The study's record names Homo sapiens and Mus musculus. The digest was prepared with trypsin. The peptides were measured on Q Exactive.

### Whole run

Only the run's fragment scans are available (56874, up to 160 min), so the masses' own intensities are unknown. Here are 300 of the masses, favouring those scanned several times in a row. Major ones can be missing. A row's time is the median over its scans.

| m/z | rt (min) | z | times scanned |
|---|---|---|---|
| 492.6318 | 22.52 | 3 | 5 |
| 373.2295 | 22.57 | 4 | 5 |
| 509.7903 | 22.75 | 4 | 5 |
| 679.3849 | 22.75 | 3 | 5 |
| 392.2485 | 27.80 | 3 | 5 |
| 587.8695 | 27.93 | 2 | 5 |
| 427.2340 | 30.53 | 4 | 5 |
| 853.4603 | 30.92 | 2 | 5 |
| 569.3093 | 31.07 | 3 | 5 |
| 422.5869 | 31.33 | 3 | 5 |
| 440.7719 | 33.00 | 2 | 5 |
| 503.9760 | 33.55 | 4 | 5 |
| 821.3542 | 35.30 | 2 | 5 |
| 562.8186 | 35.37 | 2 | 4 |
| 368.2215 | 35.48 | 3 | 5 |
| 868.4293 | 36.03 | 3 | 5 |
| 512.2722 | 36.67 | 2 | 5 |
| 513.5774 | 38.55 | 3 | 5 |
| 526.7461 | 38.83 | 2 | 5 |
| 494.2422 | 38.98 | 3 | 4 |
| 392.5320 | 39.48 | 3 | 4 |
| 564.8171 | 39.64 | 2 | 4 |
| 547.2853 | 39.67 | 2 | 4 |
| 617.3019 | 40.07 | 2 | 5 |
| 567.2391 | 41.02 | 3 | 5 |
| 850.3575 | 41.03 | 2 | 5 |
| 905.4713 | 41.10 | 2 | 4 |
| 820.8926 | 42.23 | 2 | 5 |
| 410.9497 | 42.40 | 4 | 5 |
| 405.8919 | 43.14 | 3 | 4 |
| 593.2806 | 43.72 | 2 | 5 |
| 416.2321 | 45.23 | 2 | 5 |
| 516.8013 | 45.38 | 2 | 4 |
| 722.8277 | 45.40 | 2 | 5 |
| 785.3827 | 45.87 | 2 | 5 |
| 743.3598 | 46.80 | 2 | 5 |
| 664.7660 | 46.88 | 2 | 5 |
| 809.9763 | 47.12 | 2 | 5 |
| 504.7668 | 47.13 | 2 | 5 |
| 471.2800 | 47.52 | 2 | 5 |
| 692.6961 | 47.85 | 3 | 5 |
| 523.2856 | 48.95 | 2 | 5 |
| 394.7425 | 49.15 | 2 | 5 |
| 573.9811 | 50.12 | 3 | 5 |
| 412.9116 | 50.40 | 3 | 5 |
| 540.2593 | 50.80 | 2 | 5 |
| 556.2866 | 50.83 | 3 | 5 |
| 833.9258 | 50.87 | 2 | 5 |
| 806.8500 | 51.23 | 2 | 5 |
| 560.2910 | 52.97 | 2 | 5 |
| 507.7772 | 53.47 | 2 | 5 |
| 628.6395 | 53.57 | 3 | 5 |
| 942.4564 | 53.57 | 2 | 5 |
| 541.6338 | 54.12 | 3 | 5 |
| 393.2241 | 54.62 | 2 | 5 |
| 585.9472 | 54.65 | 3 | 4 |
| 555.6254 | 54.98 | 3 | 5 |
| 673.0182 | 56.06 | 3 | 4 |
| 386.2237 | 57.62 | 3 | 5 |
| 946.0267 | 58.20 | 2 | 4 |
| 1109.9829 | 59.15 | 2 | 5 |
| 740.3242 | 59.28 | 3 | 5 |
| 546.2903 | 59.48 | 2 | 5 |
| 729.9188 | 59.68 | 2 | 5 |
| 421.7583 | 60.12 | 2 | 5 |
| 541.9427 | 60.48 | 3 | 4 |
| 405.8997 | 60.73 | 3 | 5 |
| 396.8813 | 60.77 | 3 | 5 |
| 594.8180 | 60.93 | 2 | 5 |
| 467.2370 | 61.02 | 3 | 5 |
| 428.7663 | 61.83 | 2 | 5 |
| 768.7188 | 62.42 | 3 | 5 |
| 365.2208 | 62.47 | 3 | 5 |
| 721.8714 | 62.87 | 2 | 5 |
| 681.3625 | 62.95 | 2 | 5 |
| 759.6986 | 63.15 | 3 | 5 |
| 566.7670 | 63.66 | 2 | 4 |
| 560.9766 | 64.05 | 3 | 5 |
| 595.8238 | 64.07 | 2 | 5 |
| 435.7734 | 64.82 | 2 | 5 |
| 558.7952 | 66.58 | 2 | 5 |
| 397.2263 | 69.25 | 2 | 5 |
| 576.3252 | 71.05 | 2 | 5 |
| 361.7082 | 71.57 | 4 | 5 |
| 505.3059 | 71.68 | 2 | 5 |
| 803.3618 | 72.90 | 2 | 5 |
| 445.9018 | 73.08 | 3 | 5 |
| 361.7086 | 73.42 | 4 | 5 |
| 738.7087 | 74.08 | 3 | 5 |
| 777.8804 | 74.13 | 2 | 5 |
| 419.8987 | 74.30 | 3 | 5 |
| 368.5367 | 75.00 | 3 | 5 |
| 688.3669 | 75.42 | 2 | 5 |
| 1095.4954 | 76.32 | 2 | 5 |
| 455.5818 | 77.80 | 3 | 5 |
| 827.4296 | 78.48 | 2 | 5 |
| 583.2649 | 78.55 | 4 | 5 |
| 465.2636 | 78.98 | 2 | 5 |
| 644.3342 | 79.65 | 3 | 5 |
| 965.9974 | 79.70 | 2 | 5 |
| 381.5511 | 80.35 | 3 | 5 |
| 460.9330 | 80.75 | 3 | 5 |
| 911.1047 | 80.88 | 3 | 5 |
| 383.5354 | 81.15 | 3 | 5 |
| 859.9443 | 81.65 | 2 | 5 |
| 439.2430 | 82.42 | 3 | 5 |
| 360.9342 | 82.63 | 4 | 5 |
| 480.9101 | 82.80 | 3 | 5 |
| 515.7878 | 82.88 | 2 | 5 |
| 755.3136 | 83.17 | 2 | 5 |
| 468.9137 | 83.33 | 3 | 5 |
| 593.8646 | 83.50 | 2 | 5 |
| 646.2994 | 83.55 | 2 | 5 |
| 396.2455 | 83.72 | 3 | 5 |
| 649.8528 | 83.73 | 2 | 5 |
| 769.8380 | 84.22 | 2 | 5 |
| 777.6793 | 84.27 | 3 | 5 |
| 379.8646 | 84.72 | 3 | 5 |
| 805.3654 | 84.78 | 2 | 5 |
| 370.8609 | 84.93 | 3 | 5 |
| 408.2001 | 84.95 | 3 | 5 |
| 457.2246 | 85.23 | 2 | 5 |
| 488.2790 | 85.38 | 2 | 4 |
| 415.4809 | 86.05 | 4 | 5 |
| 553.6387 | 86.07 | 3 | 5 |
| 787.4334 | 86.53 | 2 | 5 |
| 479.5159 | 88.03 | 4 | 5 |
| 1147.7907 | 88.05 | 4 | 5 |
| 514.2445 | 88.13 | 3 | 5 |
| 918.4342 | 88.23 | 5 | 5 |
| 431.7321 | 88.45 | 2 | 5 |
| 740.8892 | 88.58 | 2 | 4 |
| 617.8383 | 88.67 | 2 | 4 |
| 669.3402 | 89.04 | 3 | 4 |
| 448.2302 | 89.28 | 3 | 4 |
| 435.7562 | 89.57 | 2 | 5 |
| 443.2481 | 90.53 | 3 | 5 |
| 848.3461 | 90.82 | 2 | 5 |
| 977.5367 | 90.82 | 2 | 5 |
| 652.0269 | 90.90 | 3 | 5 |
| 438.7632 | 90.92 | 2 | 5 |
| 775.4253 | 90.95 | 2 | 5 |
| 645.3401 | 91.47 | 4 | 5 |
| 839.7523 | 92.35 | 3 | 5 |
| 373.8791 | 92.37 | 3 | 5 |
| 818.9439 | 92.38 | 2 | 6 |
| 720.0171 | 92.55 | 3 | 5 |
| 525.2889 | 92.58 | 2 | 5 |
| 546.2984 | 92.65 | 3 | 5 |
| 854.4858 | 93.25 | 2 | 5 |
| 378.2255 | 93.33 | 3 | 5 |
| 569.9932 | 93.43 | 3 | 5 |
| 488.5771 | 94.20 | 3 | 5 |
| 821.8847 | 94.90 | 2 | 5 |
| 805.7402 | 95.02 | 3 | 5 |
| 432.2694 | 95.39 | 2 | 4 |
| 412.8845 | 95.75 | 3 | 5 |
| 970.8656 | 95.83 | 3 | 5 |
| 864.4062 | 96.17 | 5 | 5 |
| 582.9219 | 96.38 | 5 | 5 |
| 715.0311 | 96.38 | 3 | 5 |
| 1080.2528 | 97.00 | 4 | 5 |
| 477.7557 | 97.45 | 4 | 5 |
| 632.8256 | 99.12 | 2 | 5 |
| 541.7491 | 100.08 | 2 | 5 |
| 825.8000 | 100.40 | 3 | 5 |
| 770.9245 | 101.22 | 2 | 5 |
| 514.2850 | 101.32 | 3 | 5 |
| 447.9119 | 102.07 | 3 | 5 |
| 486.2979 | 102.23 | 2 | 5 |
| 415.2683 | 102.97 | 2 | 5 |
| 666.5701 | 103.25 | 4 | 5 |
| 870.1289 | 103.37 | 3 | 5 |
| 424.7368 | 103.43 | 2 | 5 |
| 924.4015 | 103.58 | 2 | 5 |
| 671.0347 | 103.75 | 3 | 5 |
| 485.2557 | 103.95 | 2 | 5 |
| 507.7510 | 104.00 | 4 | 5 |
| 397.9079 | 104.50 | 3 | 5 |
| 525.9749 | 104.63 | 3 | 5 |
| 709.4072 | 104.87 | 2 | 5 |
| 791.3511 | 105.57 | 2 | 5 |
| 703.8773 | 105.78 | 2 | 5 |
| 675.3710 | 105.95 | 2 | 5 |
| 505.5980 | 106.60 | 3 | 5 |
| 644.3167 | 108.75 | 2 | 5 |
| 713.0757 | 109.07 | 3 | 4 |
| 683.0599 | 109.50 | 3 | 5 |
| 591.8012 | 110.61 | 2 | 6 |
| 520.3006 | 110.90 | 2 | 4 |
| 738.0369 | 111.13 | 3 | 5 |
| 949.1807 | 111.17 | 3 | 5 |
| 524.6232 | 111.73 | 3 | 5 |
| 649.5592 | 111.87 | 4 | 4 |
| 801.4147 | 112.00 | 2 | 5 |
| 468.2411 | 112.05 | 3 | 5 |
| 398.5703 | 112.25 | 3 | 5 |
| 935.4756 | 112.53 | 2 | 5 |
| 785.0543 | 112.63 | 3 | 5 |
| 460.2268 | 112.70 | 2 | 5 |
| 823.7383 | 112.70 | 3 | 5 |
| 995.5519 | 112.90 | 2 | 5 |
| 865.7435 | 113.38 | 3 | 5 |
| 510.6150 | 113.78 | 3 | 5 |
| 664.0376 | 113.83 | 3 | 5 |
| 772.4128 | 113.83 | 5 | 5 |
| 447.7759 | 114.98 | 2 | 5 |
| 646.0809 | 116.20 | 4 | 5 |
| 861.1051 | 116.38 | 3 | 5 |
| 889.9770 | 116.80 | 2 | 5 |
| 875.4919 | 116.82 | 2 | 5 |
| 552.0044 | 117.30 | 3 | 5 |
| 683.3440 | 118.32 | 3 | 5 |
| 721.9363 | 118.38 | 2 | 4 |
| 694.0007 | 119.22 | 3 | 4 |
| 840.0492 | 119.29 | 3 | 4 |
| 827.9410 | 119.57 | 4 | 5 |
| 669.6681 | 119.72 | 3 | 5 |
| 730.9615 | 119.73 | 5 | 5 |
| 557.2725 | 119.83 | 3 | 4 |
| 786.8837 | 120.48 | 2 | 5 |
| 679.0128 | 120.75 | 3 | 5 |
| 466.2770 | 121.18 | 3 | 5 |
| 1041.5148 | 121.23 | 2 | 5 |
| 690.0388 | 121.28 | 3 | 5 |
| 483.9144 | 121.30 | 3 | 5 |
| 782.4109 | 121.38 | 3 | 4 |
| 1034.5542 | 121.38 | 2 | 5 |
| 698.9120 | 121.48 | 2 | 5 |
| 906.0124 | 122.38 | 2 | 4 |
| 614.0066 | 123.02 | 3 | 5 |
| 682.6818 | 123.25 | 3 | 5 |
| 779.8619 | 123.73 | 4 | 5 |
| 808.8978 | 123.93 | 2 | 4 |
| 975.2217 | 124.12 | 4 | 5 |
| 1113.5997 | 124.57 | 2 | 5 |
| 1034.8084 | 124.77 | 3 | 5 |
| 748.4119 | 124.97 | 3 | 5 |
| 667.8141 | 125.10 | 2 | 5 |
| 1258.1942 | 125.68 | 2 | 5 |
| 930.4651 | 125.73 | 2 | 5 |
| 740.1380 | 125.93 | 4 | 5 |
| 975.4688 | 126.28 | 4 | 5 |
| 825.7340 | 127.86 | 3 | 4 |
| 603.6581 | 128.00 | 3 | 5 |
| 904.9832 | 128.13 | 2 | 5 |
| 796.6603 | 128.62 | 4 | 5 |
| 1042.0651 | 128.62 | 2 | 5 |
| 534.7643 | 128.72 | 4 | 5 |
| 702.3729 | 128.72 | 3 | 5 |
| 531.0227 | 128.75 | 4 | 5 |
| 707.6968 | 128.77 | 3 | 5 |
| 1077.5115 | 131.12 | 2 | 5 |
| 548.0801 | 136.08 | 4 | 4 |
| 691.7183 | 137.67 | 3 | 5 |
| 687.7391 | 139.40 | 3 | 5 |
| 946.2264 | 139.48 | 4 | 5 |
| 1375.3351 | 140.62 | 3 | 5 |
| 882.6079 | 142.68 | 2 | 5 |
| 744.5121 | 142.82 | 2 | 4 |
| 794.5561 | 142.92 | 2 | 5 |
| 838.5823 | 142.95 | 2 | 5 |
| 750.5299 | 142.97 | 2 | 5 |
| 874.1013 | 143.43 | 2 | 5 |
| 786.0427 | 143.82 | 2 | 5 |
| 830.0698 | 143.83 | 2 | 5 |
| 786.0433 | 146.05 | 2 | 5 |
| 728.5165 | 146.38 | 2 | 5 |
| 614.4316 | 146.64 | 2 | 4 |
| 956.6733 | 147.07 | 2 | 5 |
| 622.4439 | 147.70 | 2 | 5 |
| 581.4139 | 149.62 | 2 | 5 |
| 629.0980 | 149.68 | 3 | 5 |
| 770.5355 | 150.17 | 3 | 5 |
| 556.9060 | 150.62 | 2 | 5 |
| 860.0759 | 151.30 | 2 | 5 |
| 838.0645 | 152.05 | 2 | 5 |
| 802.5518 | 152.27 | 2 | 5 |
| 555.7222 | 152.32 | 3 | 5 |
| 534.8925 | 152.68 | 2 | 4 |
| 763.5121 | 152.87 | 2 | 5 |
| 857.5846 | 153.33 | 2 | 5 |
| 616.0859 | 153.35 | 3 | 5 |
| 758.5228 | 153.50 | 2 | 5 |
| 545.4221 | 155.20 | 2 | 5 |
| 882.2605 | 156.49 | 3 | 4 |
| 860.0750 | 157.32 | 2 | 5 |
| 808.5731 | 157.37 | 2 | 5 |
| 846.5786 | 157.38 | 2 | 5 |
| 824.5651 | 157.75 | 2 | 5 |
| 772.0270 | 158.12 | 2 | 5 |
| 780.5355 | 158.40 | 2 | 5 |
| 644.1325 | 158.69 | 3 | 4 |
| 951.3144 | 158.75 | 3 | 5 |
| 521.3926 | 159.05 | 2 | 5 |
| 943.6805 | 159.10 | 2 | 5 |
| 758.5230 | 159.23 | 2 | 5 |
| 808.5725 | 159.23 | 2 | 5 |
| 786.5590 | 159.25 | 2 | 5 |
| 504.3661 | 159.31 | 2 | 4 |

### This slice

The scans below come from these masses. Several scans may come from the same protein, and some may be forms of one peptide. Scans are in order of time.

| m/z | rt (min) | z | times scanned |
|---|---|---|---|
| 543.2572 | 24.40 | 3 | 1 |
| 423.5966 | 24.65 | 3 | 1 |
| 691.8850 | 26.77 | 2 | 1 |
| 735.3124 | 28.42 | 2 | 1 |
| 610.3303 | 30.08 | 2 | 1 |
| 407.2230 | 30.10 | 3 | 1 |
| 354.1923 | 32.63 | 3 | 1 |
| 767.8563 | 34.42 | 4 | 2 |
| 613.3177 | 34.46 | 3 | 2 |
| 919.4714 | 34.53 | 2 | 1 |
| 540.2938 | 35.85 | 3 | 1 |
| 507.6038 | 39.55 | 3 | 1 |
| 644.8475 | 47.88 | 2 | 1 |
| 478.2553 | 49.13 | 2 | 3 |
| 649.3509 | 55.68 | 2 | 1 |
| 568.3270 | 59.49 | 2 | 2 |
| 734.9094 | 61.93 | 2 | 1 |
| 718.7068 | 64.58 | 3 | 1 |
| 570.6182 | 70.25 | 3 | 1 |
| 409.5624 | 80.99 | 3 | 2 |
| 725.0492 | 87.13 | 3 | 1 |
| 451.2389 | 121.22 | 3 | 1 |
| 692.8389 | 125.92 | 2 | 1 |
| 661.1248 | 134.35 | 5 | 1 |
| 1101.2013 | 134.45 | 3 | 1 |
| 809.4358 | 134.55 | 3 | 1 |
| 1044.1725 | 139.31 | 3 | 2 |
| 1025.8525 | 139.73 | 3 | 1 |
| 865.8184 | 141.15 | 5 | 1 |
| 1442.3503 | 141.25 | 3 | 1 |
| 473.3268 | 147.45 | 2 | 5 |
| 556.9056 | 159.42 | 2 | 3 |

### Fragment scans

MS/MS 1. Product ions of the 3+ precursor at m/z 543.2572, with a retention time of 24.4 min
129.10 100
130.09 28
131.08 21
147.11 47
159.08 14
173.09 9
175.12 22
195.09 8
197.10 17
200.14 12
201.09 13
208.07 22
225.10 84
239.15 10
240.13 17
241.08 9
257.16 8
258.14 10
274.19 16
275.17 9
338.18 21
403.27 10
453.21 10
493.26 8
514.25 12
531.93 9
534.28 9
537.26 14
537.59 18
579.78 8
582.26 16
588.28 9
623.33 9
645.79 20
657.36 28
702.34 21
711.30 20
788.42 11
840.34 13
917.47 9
Peptide: SHLDEEEEQQKQK [0.99]
Protein: Phosducin-like protein (PDCL, Q13371)
Labelled peaks:
129.10	y1-H2O
225.10	b2
147.11	y1
130.09	y1-NH3
338.18	b3
702.34	y11^2
711.30	b6
645.79	y10^2
537.59	parent-H2O^3 iso1
197.10	a2
582.26	b5
537.26	parent-H2O^3
840.34	b7
514.25	y12^3
788.42	y6
258.14	y2-NH3
403.27	y3
453.21	b4
588.28	y9^2
275.17	y2
917.47	y7
257.16	y2-H2O
579.78	y9-NH3^2

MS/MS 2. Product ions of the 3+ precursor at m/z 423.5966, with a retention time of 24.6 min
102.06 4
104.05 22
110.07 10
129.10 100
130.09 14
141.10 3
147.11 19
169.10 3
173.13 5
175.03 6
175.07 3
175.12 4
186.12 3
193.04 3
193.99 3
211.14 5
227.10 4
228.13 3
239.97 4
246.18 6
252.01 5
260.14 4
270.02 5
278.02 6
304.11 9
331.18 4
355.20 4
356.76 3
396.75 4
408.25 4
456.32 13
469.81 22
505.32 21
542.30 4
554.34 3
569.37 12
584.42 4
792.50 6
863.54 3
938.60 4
Peptide: MKAPEKKPLVK [0.99]
Protein: Catenin alpha-1 (CTNNA1, P35221) (or a close relative)
Labelled peaks:
129.10	y1-H2O
469.81	y8^2
104.05	imm(M)
505.32	y9^2
147.11	y1
130.09	y1-NH3
456.32	y4
569.37	y10^2
246.18	y2
211.14	int(PL)
260.14	b2
938.60	y8
584.42	y5
355.20	int(PEK)
102.06	imm(E)
331.18	b3
227.10	int(PE)
141.10	int(AP-CO)
169.10	int(AP)
356.76	y6^2

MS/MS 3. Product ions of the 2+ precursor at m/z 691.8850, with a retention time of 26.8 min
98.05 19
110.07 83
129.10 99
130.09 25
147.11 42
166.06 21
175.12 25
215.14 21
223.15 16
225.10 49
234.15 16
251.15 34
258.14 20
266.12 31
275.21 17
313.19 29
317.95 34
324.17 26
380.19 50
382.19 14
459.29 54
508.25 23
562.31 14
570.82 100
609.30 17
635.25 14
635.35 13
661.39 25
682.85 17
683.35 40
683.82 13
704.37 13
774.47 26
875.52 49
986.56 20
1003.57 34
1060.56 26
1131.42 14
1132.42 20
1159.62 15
Peptide: IEHQTITTPSKK [0.99]
Protein: Replication factor C subunit 3 (RFC3, P40938)
Labelled peaks:
570.82	y10^2
129.10	y1-H2O
110.07	imm(H)
459.29	y4
380.19	b3
875.52	y8
147.11	y1
1003.57	y9
266.12	int(HQ)
313.19	int(PSK)
774.47	y7
661.39	y6
130.09	y1-NH3
508.25	b4
215.14	a2
986.56	y9-NH3
609.30	b5
275.21	y2
562.31	y10-NH3^2
635.35	y11^2
704.37	b6-H2O

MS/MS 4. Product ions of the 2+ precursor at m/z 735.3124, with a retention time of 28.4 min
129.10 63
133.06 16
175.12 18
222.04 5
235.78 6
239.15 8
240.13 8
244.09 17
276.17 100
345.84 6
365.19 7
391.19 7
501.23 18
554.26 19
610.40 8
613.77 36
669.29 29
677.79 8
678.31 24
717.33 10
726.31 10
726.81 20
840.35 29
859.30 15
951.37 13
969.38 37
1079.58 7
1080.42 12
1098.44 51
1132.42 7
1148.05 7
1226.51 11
Peptide: DQKEEGNDYDTR [0.99]
Protein: YTH domain-containing protein 1 (YTHDC1, Q96MU7)
Labelled peaks:
276.17	y2
1098.44	y9
969.38	y8
613.77	y10^2
669.29	y5
840.35	y7
554.26	y4
175.12	y1
501.23	b4
244.09	b2
951.37	y8-H2O
1080.42	y9-H2O
1226.51	y10
726.31	parent-H2O^2
677.79	y11^2
391.19	y3

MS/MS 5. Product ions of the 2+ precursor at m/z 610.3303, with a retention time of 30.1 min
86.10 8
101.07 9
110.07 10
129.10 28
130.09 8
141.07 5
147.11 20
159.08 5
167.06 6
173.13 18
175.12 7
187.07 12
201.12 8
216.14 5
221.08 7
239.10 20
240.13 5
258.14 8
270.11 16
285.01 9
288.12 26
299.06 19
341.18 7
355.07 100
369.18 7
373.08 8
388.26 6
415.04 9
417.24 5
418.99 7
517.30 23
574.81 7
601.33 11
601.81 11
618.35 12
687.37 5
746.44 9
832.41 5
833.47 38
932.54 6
Peptide: ADTVSKTELQK [0.99]
Protein: Septin-10 (SEPTIN10, Q9P0V9)
Labelled peaks:
833.47	y7
129.10	y1-H2O
288.12	b3
517.30	y4
147.11	y1
173.13	int(TV-CO)
270.11	b3-H2O
187.07	b2
618.35	y5
601.33	parent-H2O^2
101.07	imm(Q)
746.44	y6
201.12	int(TV)
130.09	y1-NH3
258.14	y2-NH3
86.10	imm(L/I)
574.81	y10^2
369.18	b4-H2O
932.54	y8
388.26	y3
832.41	b8
417.24	y7^2
159.08	a2
216.14	int(SK)

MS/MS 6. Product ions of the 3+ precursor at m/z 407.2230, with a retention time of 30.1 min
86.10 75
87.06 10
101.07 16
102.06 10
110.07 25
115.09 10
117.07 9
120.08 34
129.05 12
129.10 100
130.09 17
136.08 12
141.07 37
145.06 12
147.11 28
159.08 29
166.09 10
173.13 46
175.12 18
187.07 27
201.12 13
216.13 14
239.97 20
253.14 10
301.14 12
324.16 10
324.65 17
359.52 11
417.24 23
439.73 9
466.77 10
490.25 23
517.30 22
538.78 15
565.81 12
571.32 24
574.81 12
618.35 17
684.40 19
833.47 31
The same neutral mass as scan 5, at another charge and at about the same time. The peaks in common include scan 5's b2, y1, y4, y5, y7, y7^2 and y10^2.
Peptide: ADTVSKTELQK [0.99]
Protein: Septin-10 (SEPTIN10, Q9P0V9)
Labelled peaks:
129.10	y1-H2O
86.10	imm(L/I)
833.47	y7
159.08	a2
147.11	y1
187.07	b2
417.24	y7^2
517.30	y4
618.35	y5
130.09	y1-NH3
101.07	imm(Q)
574.81	y10^2
565.81	y10-H2O^2
466.77	y8^2
102.06	imm(E)

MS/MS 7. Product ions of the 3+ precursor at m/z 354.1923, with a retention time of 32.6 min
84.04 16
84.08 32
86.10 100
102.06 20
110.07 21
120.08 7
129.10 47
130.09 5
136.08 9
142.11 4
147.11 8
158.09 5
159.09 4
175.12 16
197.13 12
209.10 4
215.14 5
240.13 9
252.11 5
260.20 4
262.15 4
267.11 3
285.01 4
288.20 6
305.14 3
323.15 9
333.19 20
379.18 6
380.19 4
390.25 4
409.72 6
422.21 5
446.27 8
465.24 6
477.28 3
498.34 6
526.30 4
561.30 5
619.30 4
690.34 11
Peptide: LEKEDLGTR [0.99]
Protein: Centromere/kinetochore protein zw10 homolog (ZW10, O43264)
Labelled peaks:
86.10	imm(L/I)
84.08	imm(K-NH3)
333.19	y3
102.06	imm(E)
84.04	imm(E-H2O)
175.12	y1
690.34	y6
446.27	y4
409.72	y7^2
465.24	y8-H2O^2
561.30	y5
158.09	y1-NH3
215.14	a2

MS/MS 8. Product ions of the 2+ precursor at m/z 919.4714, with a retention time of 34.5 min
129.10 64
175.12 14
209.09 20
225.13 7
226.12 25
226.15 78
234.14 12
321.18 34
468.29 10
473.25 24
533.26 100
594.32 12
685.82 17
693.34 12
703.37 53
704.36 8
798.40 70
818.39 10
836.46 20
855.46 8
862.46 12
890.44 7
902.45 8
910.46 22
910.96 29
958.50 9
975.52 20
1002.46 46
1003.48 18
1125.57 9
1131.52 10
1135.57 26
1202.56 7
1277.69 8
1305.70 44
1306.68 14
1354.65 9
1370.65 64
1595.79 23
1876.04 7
Peptide: NKPKPAAEPSN[Deamidated]GIPDSSK [0.99]
Protein: Spermatogenesis-associated serine-rich protein 2 (SPATS2, Q86XZ4)
Labelled peaks:
533.26	y5
226.15	int(KP)
798.40	y16^2
1370.65	y14
129.10	y1-H2O
703.37	y7
1002.46	y10
321.18	y3
910.96	parent-NH3^2
1135.57	b11
226.12	b2-NH3
1595.79	y16
910.46	parent-H2O^2
836.46	b8
685.82	y14^2
862.46	y17^2
234.14	y2
594.32	int(PKPAAE)
1131.52	y11
818.39	y8
468.29	b4
1202.56	y12
225.13	b2-H2O

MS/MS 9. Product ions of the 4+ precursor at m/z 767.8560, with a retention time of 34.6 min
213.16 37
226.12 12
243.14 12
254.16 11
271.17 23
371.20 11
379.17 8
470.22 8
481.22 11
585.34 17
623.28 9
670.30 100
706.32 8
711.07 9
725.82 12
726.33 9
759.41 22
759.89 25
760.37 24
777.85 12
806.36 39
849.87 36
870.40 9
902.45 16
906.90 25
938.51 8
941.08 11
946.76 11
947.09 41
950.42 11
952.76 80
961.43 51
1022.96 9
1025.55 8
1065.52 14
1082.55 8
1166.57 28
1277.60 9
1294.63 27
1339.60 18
Peptide: LVPRPGSGSSSGSSNSGSQPGSHPGSQSGSGER [0.90]
Protein: Mitogen-activated protein kinase kinase kinase kinase 4 (MAP4K4, O95819)
Labelled peaks:
670.30	y14^2
952.76	y31^3
961.43	y10
806.36	y17^2
213.16	b2
849.87	y18^2
906.90	y19^2
1339.60	y14
1065.52	b12-NH3
226.12	int(QP)
777.85	y16^2
725.82	y15-NH3^2
481.22	y10^2
950.42	y20^2
254.16	int(PR)
1082.55	b12
379.17	int(PGSH)
1025.55	b11
938.51	b10

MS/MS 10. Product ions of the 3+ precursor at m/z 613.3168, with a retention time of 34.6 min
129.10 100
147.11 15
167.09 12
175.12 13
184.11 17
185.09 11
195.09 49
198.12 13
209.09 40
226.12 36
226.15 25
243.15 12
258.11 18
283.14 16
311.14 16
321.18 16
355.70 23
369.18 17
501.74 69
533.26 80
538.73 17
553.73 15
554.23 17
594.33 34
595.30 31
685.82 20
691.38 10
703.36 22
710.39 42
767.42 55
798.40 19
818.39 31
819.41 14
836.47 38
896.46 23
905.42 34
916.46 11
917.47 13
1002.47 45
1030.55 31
The same neutral mass as scan 8, at another charge and at about the same time. Shared peaks include that scan's b8, y3, y5, y7, y8, y10, y14^2 and y16^2.
Peptide: NKPKPAAEPSN[Deamidated]GIPDSSK [0.99]
Protein: Spermatogenesis-associated serine-rich protein 2 (SPATS2, Q86XZ4)
Labelled peaks:
129.10	y1-H2O
533.26	y5
501.74	y10^2
1002.47	y10
836.47	b8
226.12	b2-NH3
905.42	y9
594.33	int(PKPAAE)
818.39	y8
703.36	y7
685.82	y14^2
798.40	y16^2
369.18	int(PAAE)
321.18	y3
147.11	y1
243.15	b2

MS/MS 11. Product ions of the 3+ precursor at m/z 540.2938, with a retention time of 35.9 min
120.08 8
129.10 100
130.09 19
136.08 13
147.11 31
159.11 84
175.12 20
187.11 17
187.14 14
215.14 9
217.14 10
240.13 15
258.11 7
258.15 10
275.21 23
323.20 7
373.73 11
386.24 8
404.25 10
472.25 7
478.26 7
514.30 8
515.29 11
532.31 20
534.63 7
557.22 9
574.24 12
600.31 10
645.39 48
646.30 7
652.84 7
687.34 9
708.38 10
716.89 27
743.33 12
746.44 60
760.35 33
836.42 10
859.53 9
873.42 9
Peptide: SVKEDSNLTLQEKK [0.99]
Protein: Ras GTPase-activating-like protein IQGAP1 (IQGAP1, P46940)
Labelled peaks:
129.10	y1-H2O
159.11	a2
746.44	y6
645.39	y5
760.35	b7
147.11	y1
716.89	y12^2
275.21	y2
532.31	y4
130.09	y1-NH3
187.11	b2
187.14	int(LT-CO)
743.33	b7-NH3
515.29	y4-NH3
373.73	y6^2
708.38	y12-NH3^2
258.15	y4-NH3^2
404.25	y3
859.53	y7
215.14	int(LT)
514.30	y4-H2O
386.24	y3-H2O
646.30	b6
323.20	y5^2
652.84	y11^2
478.26	y12^3
258.11	int(QE)

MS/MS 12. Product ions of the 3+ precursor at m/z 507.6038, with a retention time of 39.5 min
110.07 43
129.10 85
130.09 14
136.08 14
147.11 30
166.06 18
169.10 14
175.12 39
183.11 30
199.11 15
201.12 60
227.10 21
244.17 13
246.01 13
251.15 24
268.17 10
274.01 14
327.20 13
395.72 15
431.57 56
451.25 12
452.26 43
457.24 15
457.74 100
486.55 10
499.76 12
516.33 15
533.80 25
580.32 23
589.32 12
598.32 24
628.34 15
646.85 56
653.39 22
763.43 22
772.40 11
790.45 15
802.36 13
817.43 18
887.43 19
Peptide: EVPEYLHHVNKR [0.99]
Protein: Cullin-4B (CUL4B, Q13620)
Labelled peaks:
201.12	a2
431.57	y10^3
646.85	y10^2
110.07	imm(H)
175.12	y1
533.80	y8^2
598.32	y9^2
653.39	y5
790.45	y6
395.72	y6^2
516.33	y4
136.08	imm(Y)
327.20	y5^2
589.32	y9-H2O^2

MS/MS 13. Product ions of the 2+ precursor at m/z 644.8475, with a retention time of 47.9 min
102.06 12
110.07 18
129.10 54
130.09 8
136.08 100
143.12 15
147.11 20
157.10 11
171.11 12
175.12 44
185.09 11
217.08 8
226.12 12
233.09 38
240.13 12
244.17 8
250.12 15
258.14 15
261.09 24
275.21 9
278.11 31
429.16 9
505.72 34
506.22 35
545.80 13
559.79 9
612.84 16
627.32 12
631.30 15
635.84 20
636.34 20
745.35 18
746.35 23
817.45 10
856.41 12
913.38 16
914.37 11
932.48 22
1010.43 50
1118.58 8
Peptide: GLSVDSAQEVKR [0.90]
Protein: Transformation/transcription domain-associated protein (TRRAP, Q9Y4A5)
Labelled peaks:
175.12	y1
932.48	y8
636.34	parent-NH3^2
635.84	parent-H2O^2
143.12	a2
258.14	b3
102.06	imm(E)
240.13	b3-H2O
171.11	b2
817.45	y7
559.79	y10^2
1118.58	y10

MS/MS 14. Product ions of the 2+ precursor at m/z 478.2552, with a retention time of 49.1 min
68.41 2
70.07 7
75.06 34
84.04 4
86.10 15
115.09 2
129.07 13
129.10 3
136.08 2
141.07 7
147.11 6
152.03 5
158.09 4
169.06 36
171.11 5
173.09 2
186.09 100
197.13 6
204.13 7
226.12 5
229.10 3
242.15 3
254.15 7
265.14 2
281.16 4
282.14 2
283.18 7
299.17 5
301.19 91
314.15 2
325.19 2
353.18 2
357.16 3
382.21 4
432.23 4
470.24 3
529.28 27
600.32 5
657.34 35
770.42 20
Peptide: GQIGAPMPGK [0.99]
Protein: Pyruvate carboxylase, mitochondrial (PC, P11498)
Labelled peaks:
186.09	b2
301.19	y3
169.06	b2-NH3
657.34	y7
529.28	y5
770.42	y8
86.10	imm(L/I)
129.07	int(GA)
70.07	imm(P)
204.13	y2
283.18	y3-H2O
147.11	y1
600.32	y6
226.12	int(GAP)
171.11	int(IG)
299.17	b3
158.09	a2
84.04	imm(Q-NH3)
281.16	b3-H2O
432.23	y4
229.10	int(PM)
129.10	y1-H2O
357.16	int(GAPM)
242.15	int(QI)
282.14	b3-NH3
265.14	y5^2

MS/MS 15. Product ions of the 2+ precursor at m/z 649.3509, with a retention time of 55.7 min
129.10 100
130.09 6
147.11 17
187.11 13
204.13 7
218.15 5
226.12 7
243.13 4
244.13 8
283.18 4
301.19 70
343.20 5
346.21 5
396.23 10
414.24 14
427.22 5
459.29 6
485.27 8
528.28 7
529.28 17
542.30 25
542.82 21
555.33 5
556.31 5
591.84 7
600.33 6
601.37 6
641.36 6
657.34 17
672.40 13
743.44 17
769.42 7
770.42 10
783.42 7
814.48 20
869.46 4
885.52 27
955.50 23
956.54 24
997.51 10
Compared with scan 14, the neutral mass is about 342.19 Da heavier. The peaks in common include that scan's y1, y2, y3, y5, y7 and y8. Shifted by that mass: that scan's b2 to 528.28 (b5 here), b3 to 641.36 (b6 here).
Peptide: DVKGQIGAPMPGK [0.99]
Protein: Pyruvate carboxylase, mitochondrial (PC, P11498)
Labelled peaks:
129.10	y1-H2O
301.19	y3
542.30	y11^2
955.50	y10
657.34	y7
529.28	y5
147.11	y1
187.11	a2
770.42	y8
997.51	b10
591.84	y12^2
204.13	y2
769.42	b8
226.12	int(GAP)
528.28	b5
130.09	y1-NH3
641.36	b6
343.20	b3
283.18	y3-H2O
Another precursor seems to contribute: VDKAAAAAAALQAK (2+, m/z 649.88): y2 218.15, y3 346.21, b4 414.24, y4 459.29, b5 485.27, b6 556.31, y6 601.37, y7 672.40, y8 743.44, y9 814.48, y10 885.52

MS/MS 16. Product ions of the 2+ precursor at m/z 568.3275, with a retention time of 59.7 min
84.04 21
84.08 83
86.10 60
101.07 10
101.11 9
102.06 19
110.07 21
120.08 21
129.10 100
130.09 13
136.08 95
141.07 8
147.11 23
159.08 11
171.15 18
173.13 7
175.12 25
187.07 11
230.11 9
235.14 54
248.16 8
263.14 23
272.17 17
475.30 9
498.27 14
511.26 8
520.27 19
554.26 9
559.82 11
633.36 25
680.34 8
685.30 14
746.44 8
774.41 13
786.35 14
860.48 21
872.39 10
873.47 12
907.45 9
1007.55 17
Peptide: KFNILGTNTK [0.99]
Protein: Signal transducer and activator of transcription 3 (STAT3, P40763)
Labelled peaks:
129.10	y1-H2O
84.08	imm(K-NH3)
86.10	imm(L/I)
633.36	y6
147.11	y1
120.08	imm(F)
860.48	y8
520.27	y5
1007.55	y9
130.09	y1-NH3
101.11	a1
248.16	y2
746.44	y7

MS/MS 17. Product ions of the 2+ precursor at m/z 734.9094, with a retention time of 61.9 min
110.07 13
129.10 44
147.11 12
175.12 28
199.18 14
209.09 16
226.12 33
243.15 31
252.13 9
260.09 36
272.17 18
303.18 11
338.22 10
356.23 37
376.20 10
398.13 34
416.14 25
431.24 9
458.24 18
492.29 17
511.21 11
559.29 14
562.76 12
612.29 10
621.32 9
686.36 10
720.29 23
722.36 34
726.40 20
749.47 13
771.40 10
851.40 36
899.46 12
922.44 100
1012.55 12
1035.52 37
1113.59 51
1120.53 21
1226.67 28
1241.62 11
Peptide: NKITLQDVVSHSK [0.99]
Protein: Ras GTPase-activating-like protein IQGAP1 (IQGAP1, P46940)
Labelled peaks:
1113.59	y10
129.10	y1-H2O
356.23	b3
226.12	b2-NH3
243.15	b2
1226.67	y11
726.40	parent-NH3^2
458.24	y4
110.07	imm(H)
1012.55	y9
147.11	y1
899.46	y8
771.40	y7
338.22	b3-H2O

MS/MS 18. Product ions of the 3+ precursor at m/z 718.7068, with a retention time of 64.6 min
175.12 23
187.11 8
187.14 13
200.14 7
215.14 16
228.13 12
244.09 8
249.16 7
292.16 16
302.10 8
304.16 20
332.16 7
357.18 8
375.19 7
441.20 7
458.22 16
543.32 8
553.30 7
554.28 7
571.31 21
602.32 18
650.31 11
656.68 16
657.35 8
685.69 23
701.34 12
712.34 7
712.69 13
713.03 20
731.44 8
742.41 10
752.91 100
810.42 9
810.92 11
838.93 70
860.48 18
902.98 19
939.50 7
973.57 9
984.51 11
Peptide: VSYKGDPIVQHRPMLEER [0.90]
Protein: Signal transducer and activator of transcription 3 (STAT3, P40763)
Labelled peaks:
752.91	y12^2
838.93	y14^2
685.69	y17^3
175.12	y1
304.16	y2
713.03	parent-NH3^3
902.98	y15^2
602.32	y15^3
656.68	y16^3
292.16	int(YK)
228.13	int(VQ)
650.31	b6
810.92	y13^2 iso1
984.51	y16^2
810.42	y13^2
187.11	b2
332.16	b3-H2O
200.14	int(VQ-CO)

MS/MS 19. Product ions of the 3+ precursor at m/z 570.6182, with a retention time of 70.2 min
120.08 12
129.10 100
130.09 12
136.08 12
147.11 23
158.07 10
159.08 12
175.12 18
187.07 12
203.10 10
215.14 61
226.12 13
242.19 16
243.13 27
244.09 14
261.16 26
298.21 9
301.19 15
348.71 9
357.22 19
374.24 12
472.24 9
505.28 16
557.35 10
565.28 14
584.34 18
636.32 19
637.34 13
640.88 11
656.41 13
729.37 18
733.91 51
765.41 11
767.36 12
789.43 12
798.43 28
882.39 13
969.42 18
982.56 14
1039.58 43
Peptide: KNKEQLSDMMMINK [0.99]
Protein: Ras GTPase-activating-like protein IQGAP1 (IQGAP1, P46940)
Labelled peaks:
129.10	y1-H2O
261.16	y2
147.11	y1
636.32	y5
357.22	y3-NH3
969.42	y8
505.28	y4
882.39	y7
226.12	b2-NH3
374.24	y3
130.09	y1-NH3
767.36	y6
472.24	b8^2

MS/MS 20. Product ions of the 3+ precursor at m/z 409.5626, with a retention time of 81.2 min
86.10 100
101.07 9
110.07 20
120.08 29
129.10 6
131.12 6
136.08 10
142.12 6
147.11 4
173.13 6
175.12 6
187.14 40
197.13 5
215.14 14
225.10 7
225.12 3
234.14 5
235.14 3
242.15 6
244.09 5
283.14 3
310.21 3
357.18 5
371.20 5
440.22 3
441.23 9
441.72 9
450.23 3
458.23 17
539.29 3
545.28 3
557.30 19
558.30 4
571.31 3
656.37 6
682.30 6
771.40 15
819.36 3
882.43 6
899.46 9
Compared with scan 17, the neutral mass is about 242.14 Da lighter. The peaks in common include scan 17's y1, y4, y7 and y8.
Peptide: ITLQDVVSHSK [0.99]
Protein: Ras GTPase-activating-like protein IQGAP1 (IQGAP1, P46940)
Labelled peaks:
86.10	imm(L/I)
187.14	a2
110.07	imm(H)
557.30	y5
458.23	y4
771.40	y7
215.14	b2
101.07	imm(Q)
441.72	y8-NH3^2
899.46	y8
441.23	y8-H2O^2
225.10	int(SH)
882.43	y8-NH3
129.10	y1-H2O
242.15	int(LQ)
656.37	y6
234.14	y2
357.18	int(LQD)
197.13	b2-H2O
371.20	y3
244.09	int(QD)
147.11	y1
450.23	y8^2
571.31	b5
440.22	y4-H2O
539.29	y5-H2O
310.21	b3-H2O

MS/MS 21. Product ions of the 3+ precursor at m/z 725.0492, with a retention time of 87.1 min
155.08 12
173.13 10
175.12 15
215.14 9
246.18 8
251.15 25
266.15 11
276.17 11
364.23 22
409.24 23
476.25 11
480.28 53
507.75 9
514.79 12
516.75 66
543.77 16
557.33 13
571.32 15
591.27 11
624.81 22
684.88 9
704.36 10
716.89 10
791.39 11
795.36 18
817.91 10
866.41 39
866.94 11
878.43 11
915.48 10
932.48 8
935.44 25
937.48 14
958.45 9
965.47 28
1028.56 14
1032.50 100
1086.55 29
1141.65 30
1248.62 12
Peptide: KTEGKIEELLPGSSIDAETR [0.99]
Protein: Serpin B9 (SERPINB9, P50453)
Labelled peaks:
1032.50	y10
516.75	y10^2
1141.65	b10
935.44	y9
175.12	y1
571.32	b10^2
1028.56	b9
514.79	b9^2
155.08	int(PG)
476.25	y4
276.17	y2
591.27	y5
878.43	y8
791.39	y7
704.36	y6
915.48	b8
507.75	y10-H2O^2

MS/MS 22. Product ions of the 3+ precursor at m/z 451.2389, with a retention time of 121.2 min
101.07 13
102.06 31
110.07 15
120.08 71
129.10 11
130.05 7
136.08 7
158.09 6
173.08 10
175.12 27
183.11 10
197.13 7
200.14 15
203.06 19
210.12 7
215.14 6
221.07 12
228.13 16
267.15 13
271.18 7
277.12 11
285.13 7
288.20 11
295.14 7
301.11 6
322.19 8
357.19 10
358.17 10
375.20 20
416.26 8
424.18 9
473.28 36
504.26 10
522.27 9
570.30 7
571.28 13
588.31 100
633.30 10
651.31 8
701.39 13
Peptide: QVFFELN[Deamidated]GQLR [0.99]
Protein: Pyruvate carboxylase, mitochondrial (PC, P11498)
Labelled peaks:
588.31	y5
120.08	imm(F)
473.28	y4
102.06	imm(E)
175.12	y1
375.20	b3
228.13	b2
200.14	a2
701.39	y6
571.28	y5-NH3
267.15	int(FF-CO)
101.07	a1
277.12	int(FE)
288.20	y2
633.30	b5-H2O
504.26	b4-H2O
358.17	b3-NH3
357.19	b3-H2O
522.27	b4
424.18	int(FFE)
416.26	y3
651.31	b5
295.14	int(FF)
271.18	y2-NH3
210.12	b2-H2O
301.11	int(N[Deamidated]GQ)
158.09	y1-NH3

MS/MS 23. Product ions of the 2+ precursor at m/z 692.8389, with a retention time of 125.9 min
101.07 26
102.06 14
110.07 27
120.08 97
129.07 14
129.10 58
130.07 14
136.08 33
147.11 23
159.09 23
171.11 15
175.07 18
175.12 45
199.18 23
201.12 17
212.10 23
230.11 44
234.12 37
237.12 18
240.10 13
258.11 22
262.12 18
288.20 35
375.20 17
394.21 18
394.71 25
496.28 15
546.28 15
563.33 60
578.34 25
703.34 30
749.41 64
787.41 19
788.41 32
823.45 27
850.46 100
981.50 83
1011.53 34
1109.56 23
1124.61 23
Peptide: SSTQMTWGALFR [0.99]
Protein: Exportin-5 (XPO5, Q9HAV4)
Labelled peaks:
850.46	y7
120.08	imm(F)
981.50	y8
749.41	y6
563.33	y5
175.12	y1
230.11	int(TQ)
101.07	imm(Q)
212.10	int(TQ-H2O)
159.09	imm(W)
1109.56	y9
258.11	b3-H2O
175.07	b2
129.07	int(GA)
Another precursor seems to contribute: NFLSTPQFLYR (2+, m/z 693.36): b2 262.12, b3 375.20, y6 823.45, y8 1011.53, y9 1124.61

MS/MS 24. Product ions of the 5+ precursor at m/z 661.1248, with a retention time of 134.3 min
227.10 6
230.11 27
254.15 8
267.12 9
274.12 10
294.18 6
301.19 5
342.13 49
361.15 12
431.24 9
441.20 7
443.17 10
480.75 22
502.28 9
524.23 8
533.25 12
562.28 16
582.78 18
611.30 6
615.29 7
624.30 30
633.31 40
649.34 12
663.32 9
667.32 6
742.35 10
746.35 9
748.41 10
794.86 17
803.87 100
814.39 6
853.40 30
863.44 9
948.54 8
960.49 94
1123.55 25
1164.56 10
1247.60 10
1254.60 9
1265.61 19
Peptide: ELVDRHGEEVTPEDVLSAAMYPDVFAHFK [0.99]
Protein: Pyruvate carboxylase, mitochondrial (PC, P11498)
Labelled peaks:
803.87	b14^2
960.49	y8
342.13	int(PED)
633.31	b11^2
853.40	b15^2
624.30	b11-H2O^2
230.11	int(SAA)
1123.55	y9
480.75	y8^2
1265.61	b11
582.78	b10^2
794.86	b14-H2O^2
562.28	y9^2
649.34	y5
361.15	int(SAAM)
533.25	b9^2
748.41	y6
443.17	int(TPED)
1164.56	b10
1247.60	b11-H2O
274.12	int(AAM)
742.35	y13^2
863.44	y7
746.35	b13^2
1254.60	y10
431.24	y3
502.28	y4
663.32	y11^2
441.20	int(PEDV)
667.32	int(PDVFAH)
294.18	y2
227.10	int(PE)

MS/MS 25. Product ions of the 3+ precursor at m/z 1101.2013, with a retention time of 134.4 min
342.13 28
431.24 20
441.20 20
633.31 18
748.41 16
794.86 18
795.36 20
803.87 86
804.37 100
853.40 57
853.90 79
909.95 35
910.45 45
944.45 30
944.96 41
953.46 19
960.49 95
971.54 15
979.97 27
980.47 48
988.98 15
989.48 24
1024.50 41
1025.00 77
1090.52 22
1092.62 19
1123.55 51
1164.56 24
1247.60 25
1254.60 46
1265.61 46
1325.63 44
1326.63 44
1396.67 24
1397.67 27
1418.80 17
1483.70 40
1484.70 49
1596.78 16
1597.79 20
The same neutral mass as scan 24, at another charge and at about the same time. The peaks in common include scan 24's b11^2, b14^2, b15^2, y3, y6, y8, y9 and y10.
Peptide: ELVDRHGEEVTPEDVLSAAMYPDVFAHFK [0.90]
Protein: Pyruvate carboxylase, mitochondrial (PC, P11498)
Labelled peaks:
804.37	b14^2 iso1
960.49	y8
803.87	b14^2
853.90	b15^2 iso1
1025.00	b19^2 iso1
853.40	b15^2
1123.55	y9
1484.70	y13 iso1
980.47	b18-NH3^2
1265.61	b11
1254.60	y10
910.45	b16^2 iso1
1326.63	y11 iso1
1325.63	y11
944.96	b17-NH3^2
1024.50	b19^2
1483.70	y13
909.95	b16^2
944.45	b17-H2O^2
342.13	int(PED)
1397.67	y12 iso1
979.97	b18-H2O^2
1247.60	b11-H2O
1164.56	b10
989.48	b18^2 iso1
1396.67	y12
1597.79	y14 iso1
431.24	y3
441.20	int(PEDV)
795.36	b14-H2O^2 iso1
953.46	b17^2
633.31	b11^2
794.86	b14-H2O^2
748.41	y6
1596.78	y14
988.98	b18^2

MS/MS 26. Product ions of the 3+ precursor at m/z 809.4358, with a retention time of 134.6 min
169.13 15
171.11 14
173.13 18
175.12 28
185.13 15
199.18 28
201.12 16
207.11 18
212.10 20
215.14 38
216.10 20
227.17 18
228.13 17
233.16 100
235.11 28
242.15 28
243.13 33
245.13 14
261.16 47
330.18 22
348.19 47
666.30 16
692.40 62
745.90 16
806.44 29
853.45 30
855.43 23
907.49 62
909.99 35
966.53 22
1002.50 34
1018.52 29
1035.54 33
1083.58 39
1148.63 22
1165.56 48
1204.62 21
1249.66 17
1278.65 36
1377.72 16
Peptide: IFSFLLNTLQENVNKYQQVK [0.90]
Protein: Exportin-5 (XPO5, Q9HAV4)
Labelled peaks:
233.16	a2
907.49	y7
261.16	b2
348.19	b3
1083.58	y18^2
215.14	int(TL)
909.99	y15^2
853.45	y14^2
1018.52	b17-NH3^2
235.11	int(FS)
242.15	int(LQ)
199.18	int(LL-CO)
330.18	b3-H2O
966.53	y16^2
216.10	int(NT)
227.17	int(LL)
207.11	int(FS-CO)
1249.66	y10
228.13	int(LN)
1377.72	y11
745.90	y12^2
Another precursor seems to contribute: LEAYQHLFYLLQTNPTYLAK (3+, m/z 809.43): b2 243.13, y6 692.40, y7 806.44, b7 855.43, b8 1002.50, y9 1035.54, y10 1148.63, b9 1165.56, b10 1278.65

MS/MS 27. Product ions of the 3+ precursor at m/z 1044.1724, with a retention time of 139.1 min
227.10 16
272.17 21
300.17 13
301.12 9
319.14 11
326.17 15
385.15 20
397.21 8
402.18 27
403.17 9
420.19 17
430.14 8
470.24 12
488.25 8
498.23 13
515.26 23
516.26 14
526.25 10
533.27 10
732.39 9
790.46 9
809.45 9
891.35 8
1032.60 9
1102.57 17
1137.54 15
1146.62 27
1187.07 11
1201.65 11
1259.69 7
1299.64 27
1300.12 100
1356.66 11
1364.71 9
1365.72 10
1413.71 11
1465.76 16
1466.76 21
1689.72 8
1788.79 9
Peptide: GQDMETEAHQNKLEEMINELAVAMTAVK [0.60]
Protein: Transmembrane emp24 domain-containing protein 2 (TMED2, Q15363), if the peptide is right
Labelled peaks:
1146.62	y11
790.46	y8
301.12	b3
1259.69	y12

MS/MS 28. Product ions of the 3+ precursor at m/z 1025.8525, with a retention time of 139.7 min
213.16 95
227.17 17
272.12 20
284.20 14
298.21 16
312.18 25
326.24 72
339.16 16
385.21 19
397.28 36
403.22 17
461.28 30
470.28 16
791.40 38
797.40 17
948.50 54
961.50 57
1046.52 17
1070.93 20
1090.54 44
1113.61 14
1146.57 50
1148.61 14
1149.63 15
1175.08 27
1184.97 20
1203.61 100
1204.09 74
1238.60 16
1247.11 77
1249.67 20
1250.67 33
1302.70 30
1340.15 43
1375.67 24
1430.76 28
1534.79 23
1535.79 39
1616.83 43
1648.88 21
Peptide: VLLAWSGGPSSSSMVWQVLEGLSQDSAKR [0.99]
Protein: Cytoplasmic tRNA 2-thiolation protein 2 (CTU2, Q2VPK5)
Labelled peaks:
213.16	b2
1247.11	y24^2
326.24	b3
961.50	y9
1146.57	y21^2
1090.54	y10
1616.83	y14
1340.15	y25^2
791.40	y7
397.28	b4
461.28	y4
1302.70	y12
1430.76	y13
1175.08	y22^2
1375.67	y26^2
272.12	int(PSS)
227.17	int(LL)
1238.60	y24-NH3^2
298.21	int(LLA)

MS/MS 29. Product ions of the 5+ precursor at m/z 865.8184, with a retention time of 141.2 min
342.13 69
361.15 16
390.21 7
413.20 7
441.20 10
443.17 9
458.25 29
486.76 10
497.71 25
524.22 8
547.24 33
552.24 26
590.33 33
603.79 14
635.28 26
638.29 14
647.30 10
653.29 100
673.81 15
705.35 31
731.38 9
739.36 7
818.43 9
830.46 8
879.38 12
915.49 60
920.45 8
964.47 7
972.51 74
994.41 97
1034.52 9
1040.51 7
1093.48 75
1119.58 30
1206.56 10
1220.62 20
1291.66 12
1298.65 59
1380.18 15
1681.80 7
Peptide: HGEEVTPEDVLSAAMYPDVFAHFKDFTATFGPLDSLNTR [0.90]
Protein: Pyruvate carboxylase, mitochondrial (PC, P11498)
Labelled peaks:
653.29	b6
994.41	b9
1093.48	b10
972.51	y9
342.13	int(PED)
915.49	y8
1298.65	y23^2
547.24	b10^2
590.33	y5
705.35	y6
1119.58	y10
458.25	y8^2
552.24	b5
635.28	b6-H2O
497.71	b9^2
1220.62	y11
361.15	int(SAAM)
673.81	b13-H2O^2
1380.18	y24^2
638.29	b12-H2O^2
603.79	b11^2
1291.66	y12
879.38	b8
486.76	y9^2
647.30	b12^2
1206.56	b11
441.20	int(PEDV)
443.17	int(TPED)
818.43	y7
920.45	y24^3
413.20	int(PLDS)
390.21	y3
1040.51	y28^3

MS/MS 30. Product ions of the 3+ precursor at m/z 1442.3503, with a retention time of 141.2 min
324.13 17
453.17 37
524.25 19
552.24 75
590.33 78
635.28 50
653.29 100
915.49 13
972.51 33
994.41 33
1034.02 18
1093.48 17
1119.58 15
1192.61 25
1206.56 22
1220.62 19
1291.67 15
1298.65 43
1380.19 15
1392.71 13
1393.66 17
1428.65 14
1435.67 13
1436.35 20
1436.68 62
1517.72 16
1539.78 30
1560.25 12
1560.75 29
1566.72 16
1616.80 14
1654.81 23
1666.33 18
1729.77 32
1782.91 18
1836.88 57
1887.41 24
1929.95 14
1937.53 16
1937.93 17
The same neutral mass as scan 29, in a different charge state and at about the same time. The peaks in common include scan 29's y5, y8, y9, y10, y11, y12, y23^2 and y24^2.
Peptide: HGEEVTPEDVLSAAMYPDVFAHFKDFTATFGPLDSLNTR [0.99]
Protein: Pyruvate carboxylase, mitochondrial (PC, P11498)
Labelled peaks:
653.29	b6
590.33	y5
552.24	b5
1436.68	parent-NH3^3
1836.88	y33^2
635.28	b6-H2O
1298.65	y23^2
453.17	b4
972.51	y9
994.41	b9
1729.77	b16
1539.78	y14
1560.75	y28^2 iso1
1192.61	y21^2
1887.41	y34^2
1654.81	y15
1206.56	b11
1436.35	parent-H2O^3
524.25	a5
1220.62	y11
1034.02	y18^2
1782.91	y16
1666.33	y30^2
1093.48	b10
324.13	b3
1393.66	b25^2
1517.72	b27^2
1566.72	b15
1291.67	y12
1380.19	y24^2
1119.58	y10
1616.80	y29^2
1929.95	y17
915.49	y8
1435.67	b14
1392.71	y13
1560.25	y28^2

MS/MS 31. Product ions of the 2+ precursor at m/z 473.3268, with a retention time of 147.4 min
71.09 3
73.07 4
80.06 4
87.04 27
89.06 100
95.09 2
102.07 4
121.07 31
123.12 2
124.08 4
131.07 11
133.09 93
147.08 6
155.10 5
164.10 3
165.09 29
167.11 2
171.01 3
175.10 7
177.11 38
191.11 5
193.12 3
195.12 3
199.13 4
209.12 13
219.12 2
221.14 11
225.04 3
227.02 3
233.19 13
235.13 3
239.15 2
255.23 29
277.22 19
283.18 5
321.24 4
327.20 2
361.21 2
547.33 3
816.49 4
Peptide: none found

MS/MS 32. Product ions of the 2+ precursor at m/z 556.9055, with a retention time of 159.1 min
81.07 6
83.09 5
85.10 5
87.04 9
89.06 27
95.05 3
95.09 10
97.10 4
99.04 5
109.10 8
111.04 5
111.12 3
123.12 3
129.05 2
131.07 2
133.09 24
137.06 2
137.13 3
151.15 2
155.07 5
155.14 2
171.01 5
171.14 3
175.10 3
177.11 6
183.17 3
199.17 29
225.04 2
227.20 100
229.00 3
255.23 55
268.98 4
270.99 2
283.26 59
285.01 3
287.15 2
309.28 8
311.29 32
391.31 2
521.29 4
Peptide: no reliable match

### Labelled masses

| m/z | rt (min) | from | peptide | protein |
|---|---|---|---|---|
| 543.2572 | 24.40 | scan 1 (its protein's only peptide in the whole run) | SHLDEEEEQQKQK | PDCL (rests on one peptide) |
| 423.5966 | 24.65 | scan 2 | MKAPEKKPLVK | CTNNA1 (or a close relative) |
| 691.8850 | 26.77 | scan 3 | IEHQTITTPSKK | RFC3 |
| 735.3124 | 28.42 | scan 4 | DQKEEGNDYDTR | YTHDC1 |
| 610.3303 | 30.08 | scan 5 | ADTVSKTELQK | SEPTIN10 |
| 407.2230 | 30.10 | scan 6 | ADTVSKTELQK | SEPTIN10 |
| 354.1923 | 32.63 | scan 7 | LEKEDLGTR | ZW10 |
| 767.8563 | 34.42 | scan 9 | LVPRPGSGSSSGSSNSGSQPGSHPGSQSGSGER | MAP4K4 |
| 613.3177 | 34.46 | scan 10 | NKPKPAAEPSN[Deamidated]GIPDSSK | SPATS2 |
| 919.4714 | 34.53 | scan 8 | NKPKPAAEPSN[Deamidated]GIPDSSK | SPATS2 |
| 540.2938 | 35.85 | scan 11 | SVKEDSNLTLQEKK | IQGAP1 |
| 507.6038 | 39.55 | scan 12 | EVPEYLHHVNKR | CUL4B |
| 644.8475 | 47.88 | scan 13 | GLSVDSAQEVKR | TRRAP |
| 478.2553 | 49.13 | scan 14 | GQIGAPMPGK | PC |
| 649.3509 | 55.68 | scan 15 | DVKGQIGAPMPGK | PC |
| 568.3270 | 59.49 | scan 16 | KFNILGTNTK | STAT3 |
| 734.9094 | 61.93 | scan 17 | NKITLQDVVSHSK | IQGAP1 |
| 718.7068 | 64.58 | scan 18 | VSYKGDPIVQHRPMLEER | STAT3 |
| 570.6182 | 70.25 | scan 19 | KNKEQLSDMMMINK | IQGAP1 |
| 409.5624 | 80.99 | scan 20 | ITLQDVVSHSK | IQGAP1 |
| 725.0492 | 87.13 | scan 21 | KTEGKIEELLPGSSIDAETR | SERPINB9 |
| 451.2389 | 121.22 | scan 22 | QVFFELN[Deamidated]GQLR | PC |
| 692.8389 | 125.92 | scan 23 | SSTQMTWGALFR | XPO5 |
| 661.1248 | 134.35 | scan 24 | ELVDRHGEEVTPEDVLSAAMYPDVFAHFK | PC |
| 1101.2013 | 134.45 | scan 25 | ELVDRHGEEVTPEDVLSAAMYPDVFAHFK | PC |
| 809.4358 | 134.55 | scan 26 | IFSFLLNTLQENVNKYQQVK | XPO5 |
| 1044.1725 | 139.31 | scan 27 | GQDMETEAHQNKLEEMINELAVAMTAVK (uncertain) | TMED2, if the peptide is right |
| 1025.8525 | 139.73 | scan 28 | VLLAWSGGPSSSSMVWQVLEGLSQDSAKR | CTU2 |
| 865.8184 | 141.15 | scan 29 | HGEEVTPEDVLSAAMYPDVFAHFKDFTATFGPLDSLNTR | PC |
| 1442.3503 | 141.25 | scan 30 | HGEEVTPEDVLSAAMYPDVFAHFKDFTATFGPLDSLNTR | PC |
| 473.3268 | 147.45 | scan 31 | unknown | - |
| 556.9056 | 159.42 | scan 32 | unknown | - |

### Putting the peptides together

- Scans 11, 17, 19 and 20: 4 peptides of Ras GTPase-activating-like protein IQGAP1 (IQGAP1, P46940). These scans cover residues 923-935, 940-953 and 1443-1456 of its 1657 residues.
- Scans 14, 15, 22, 24, 25, 29 and 30: 5 peptides of Pyruvate carboxylase, mitochondrial (PC, P11498). These scans cover residues 993-1036, 1075-1085 and 1107-1119 of its 1178 residues.
- Scans 16 and 18: 2 peptides of Signal transducer and activator of transcription 3 (STAT3, P40763). These scans cover residues 291-308 and 383-392 of its 770 residues.
- Scans 23 and 26: 2 peptides of Exportin-5 (XPO5, Q9HAV4). These scans cover residues 189-208 and 369-380 of its 1204 residues.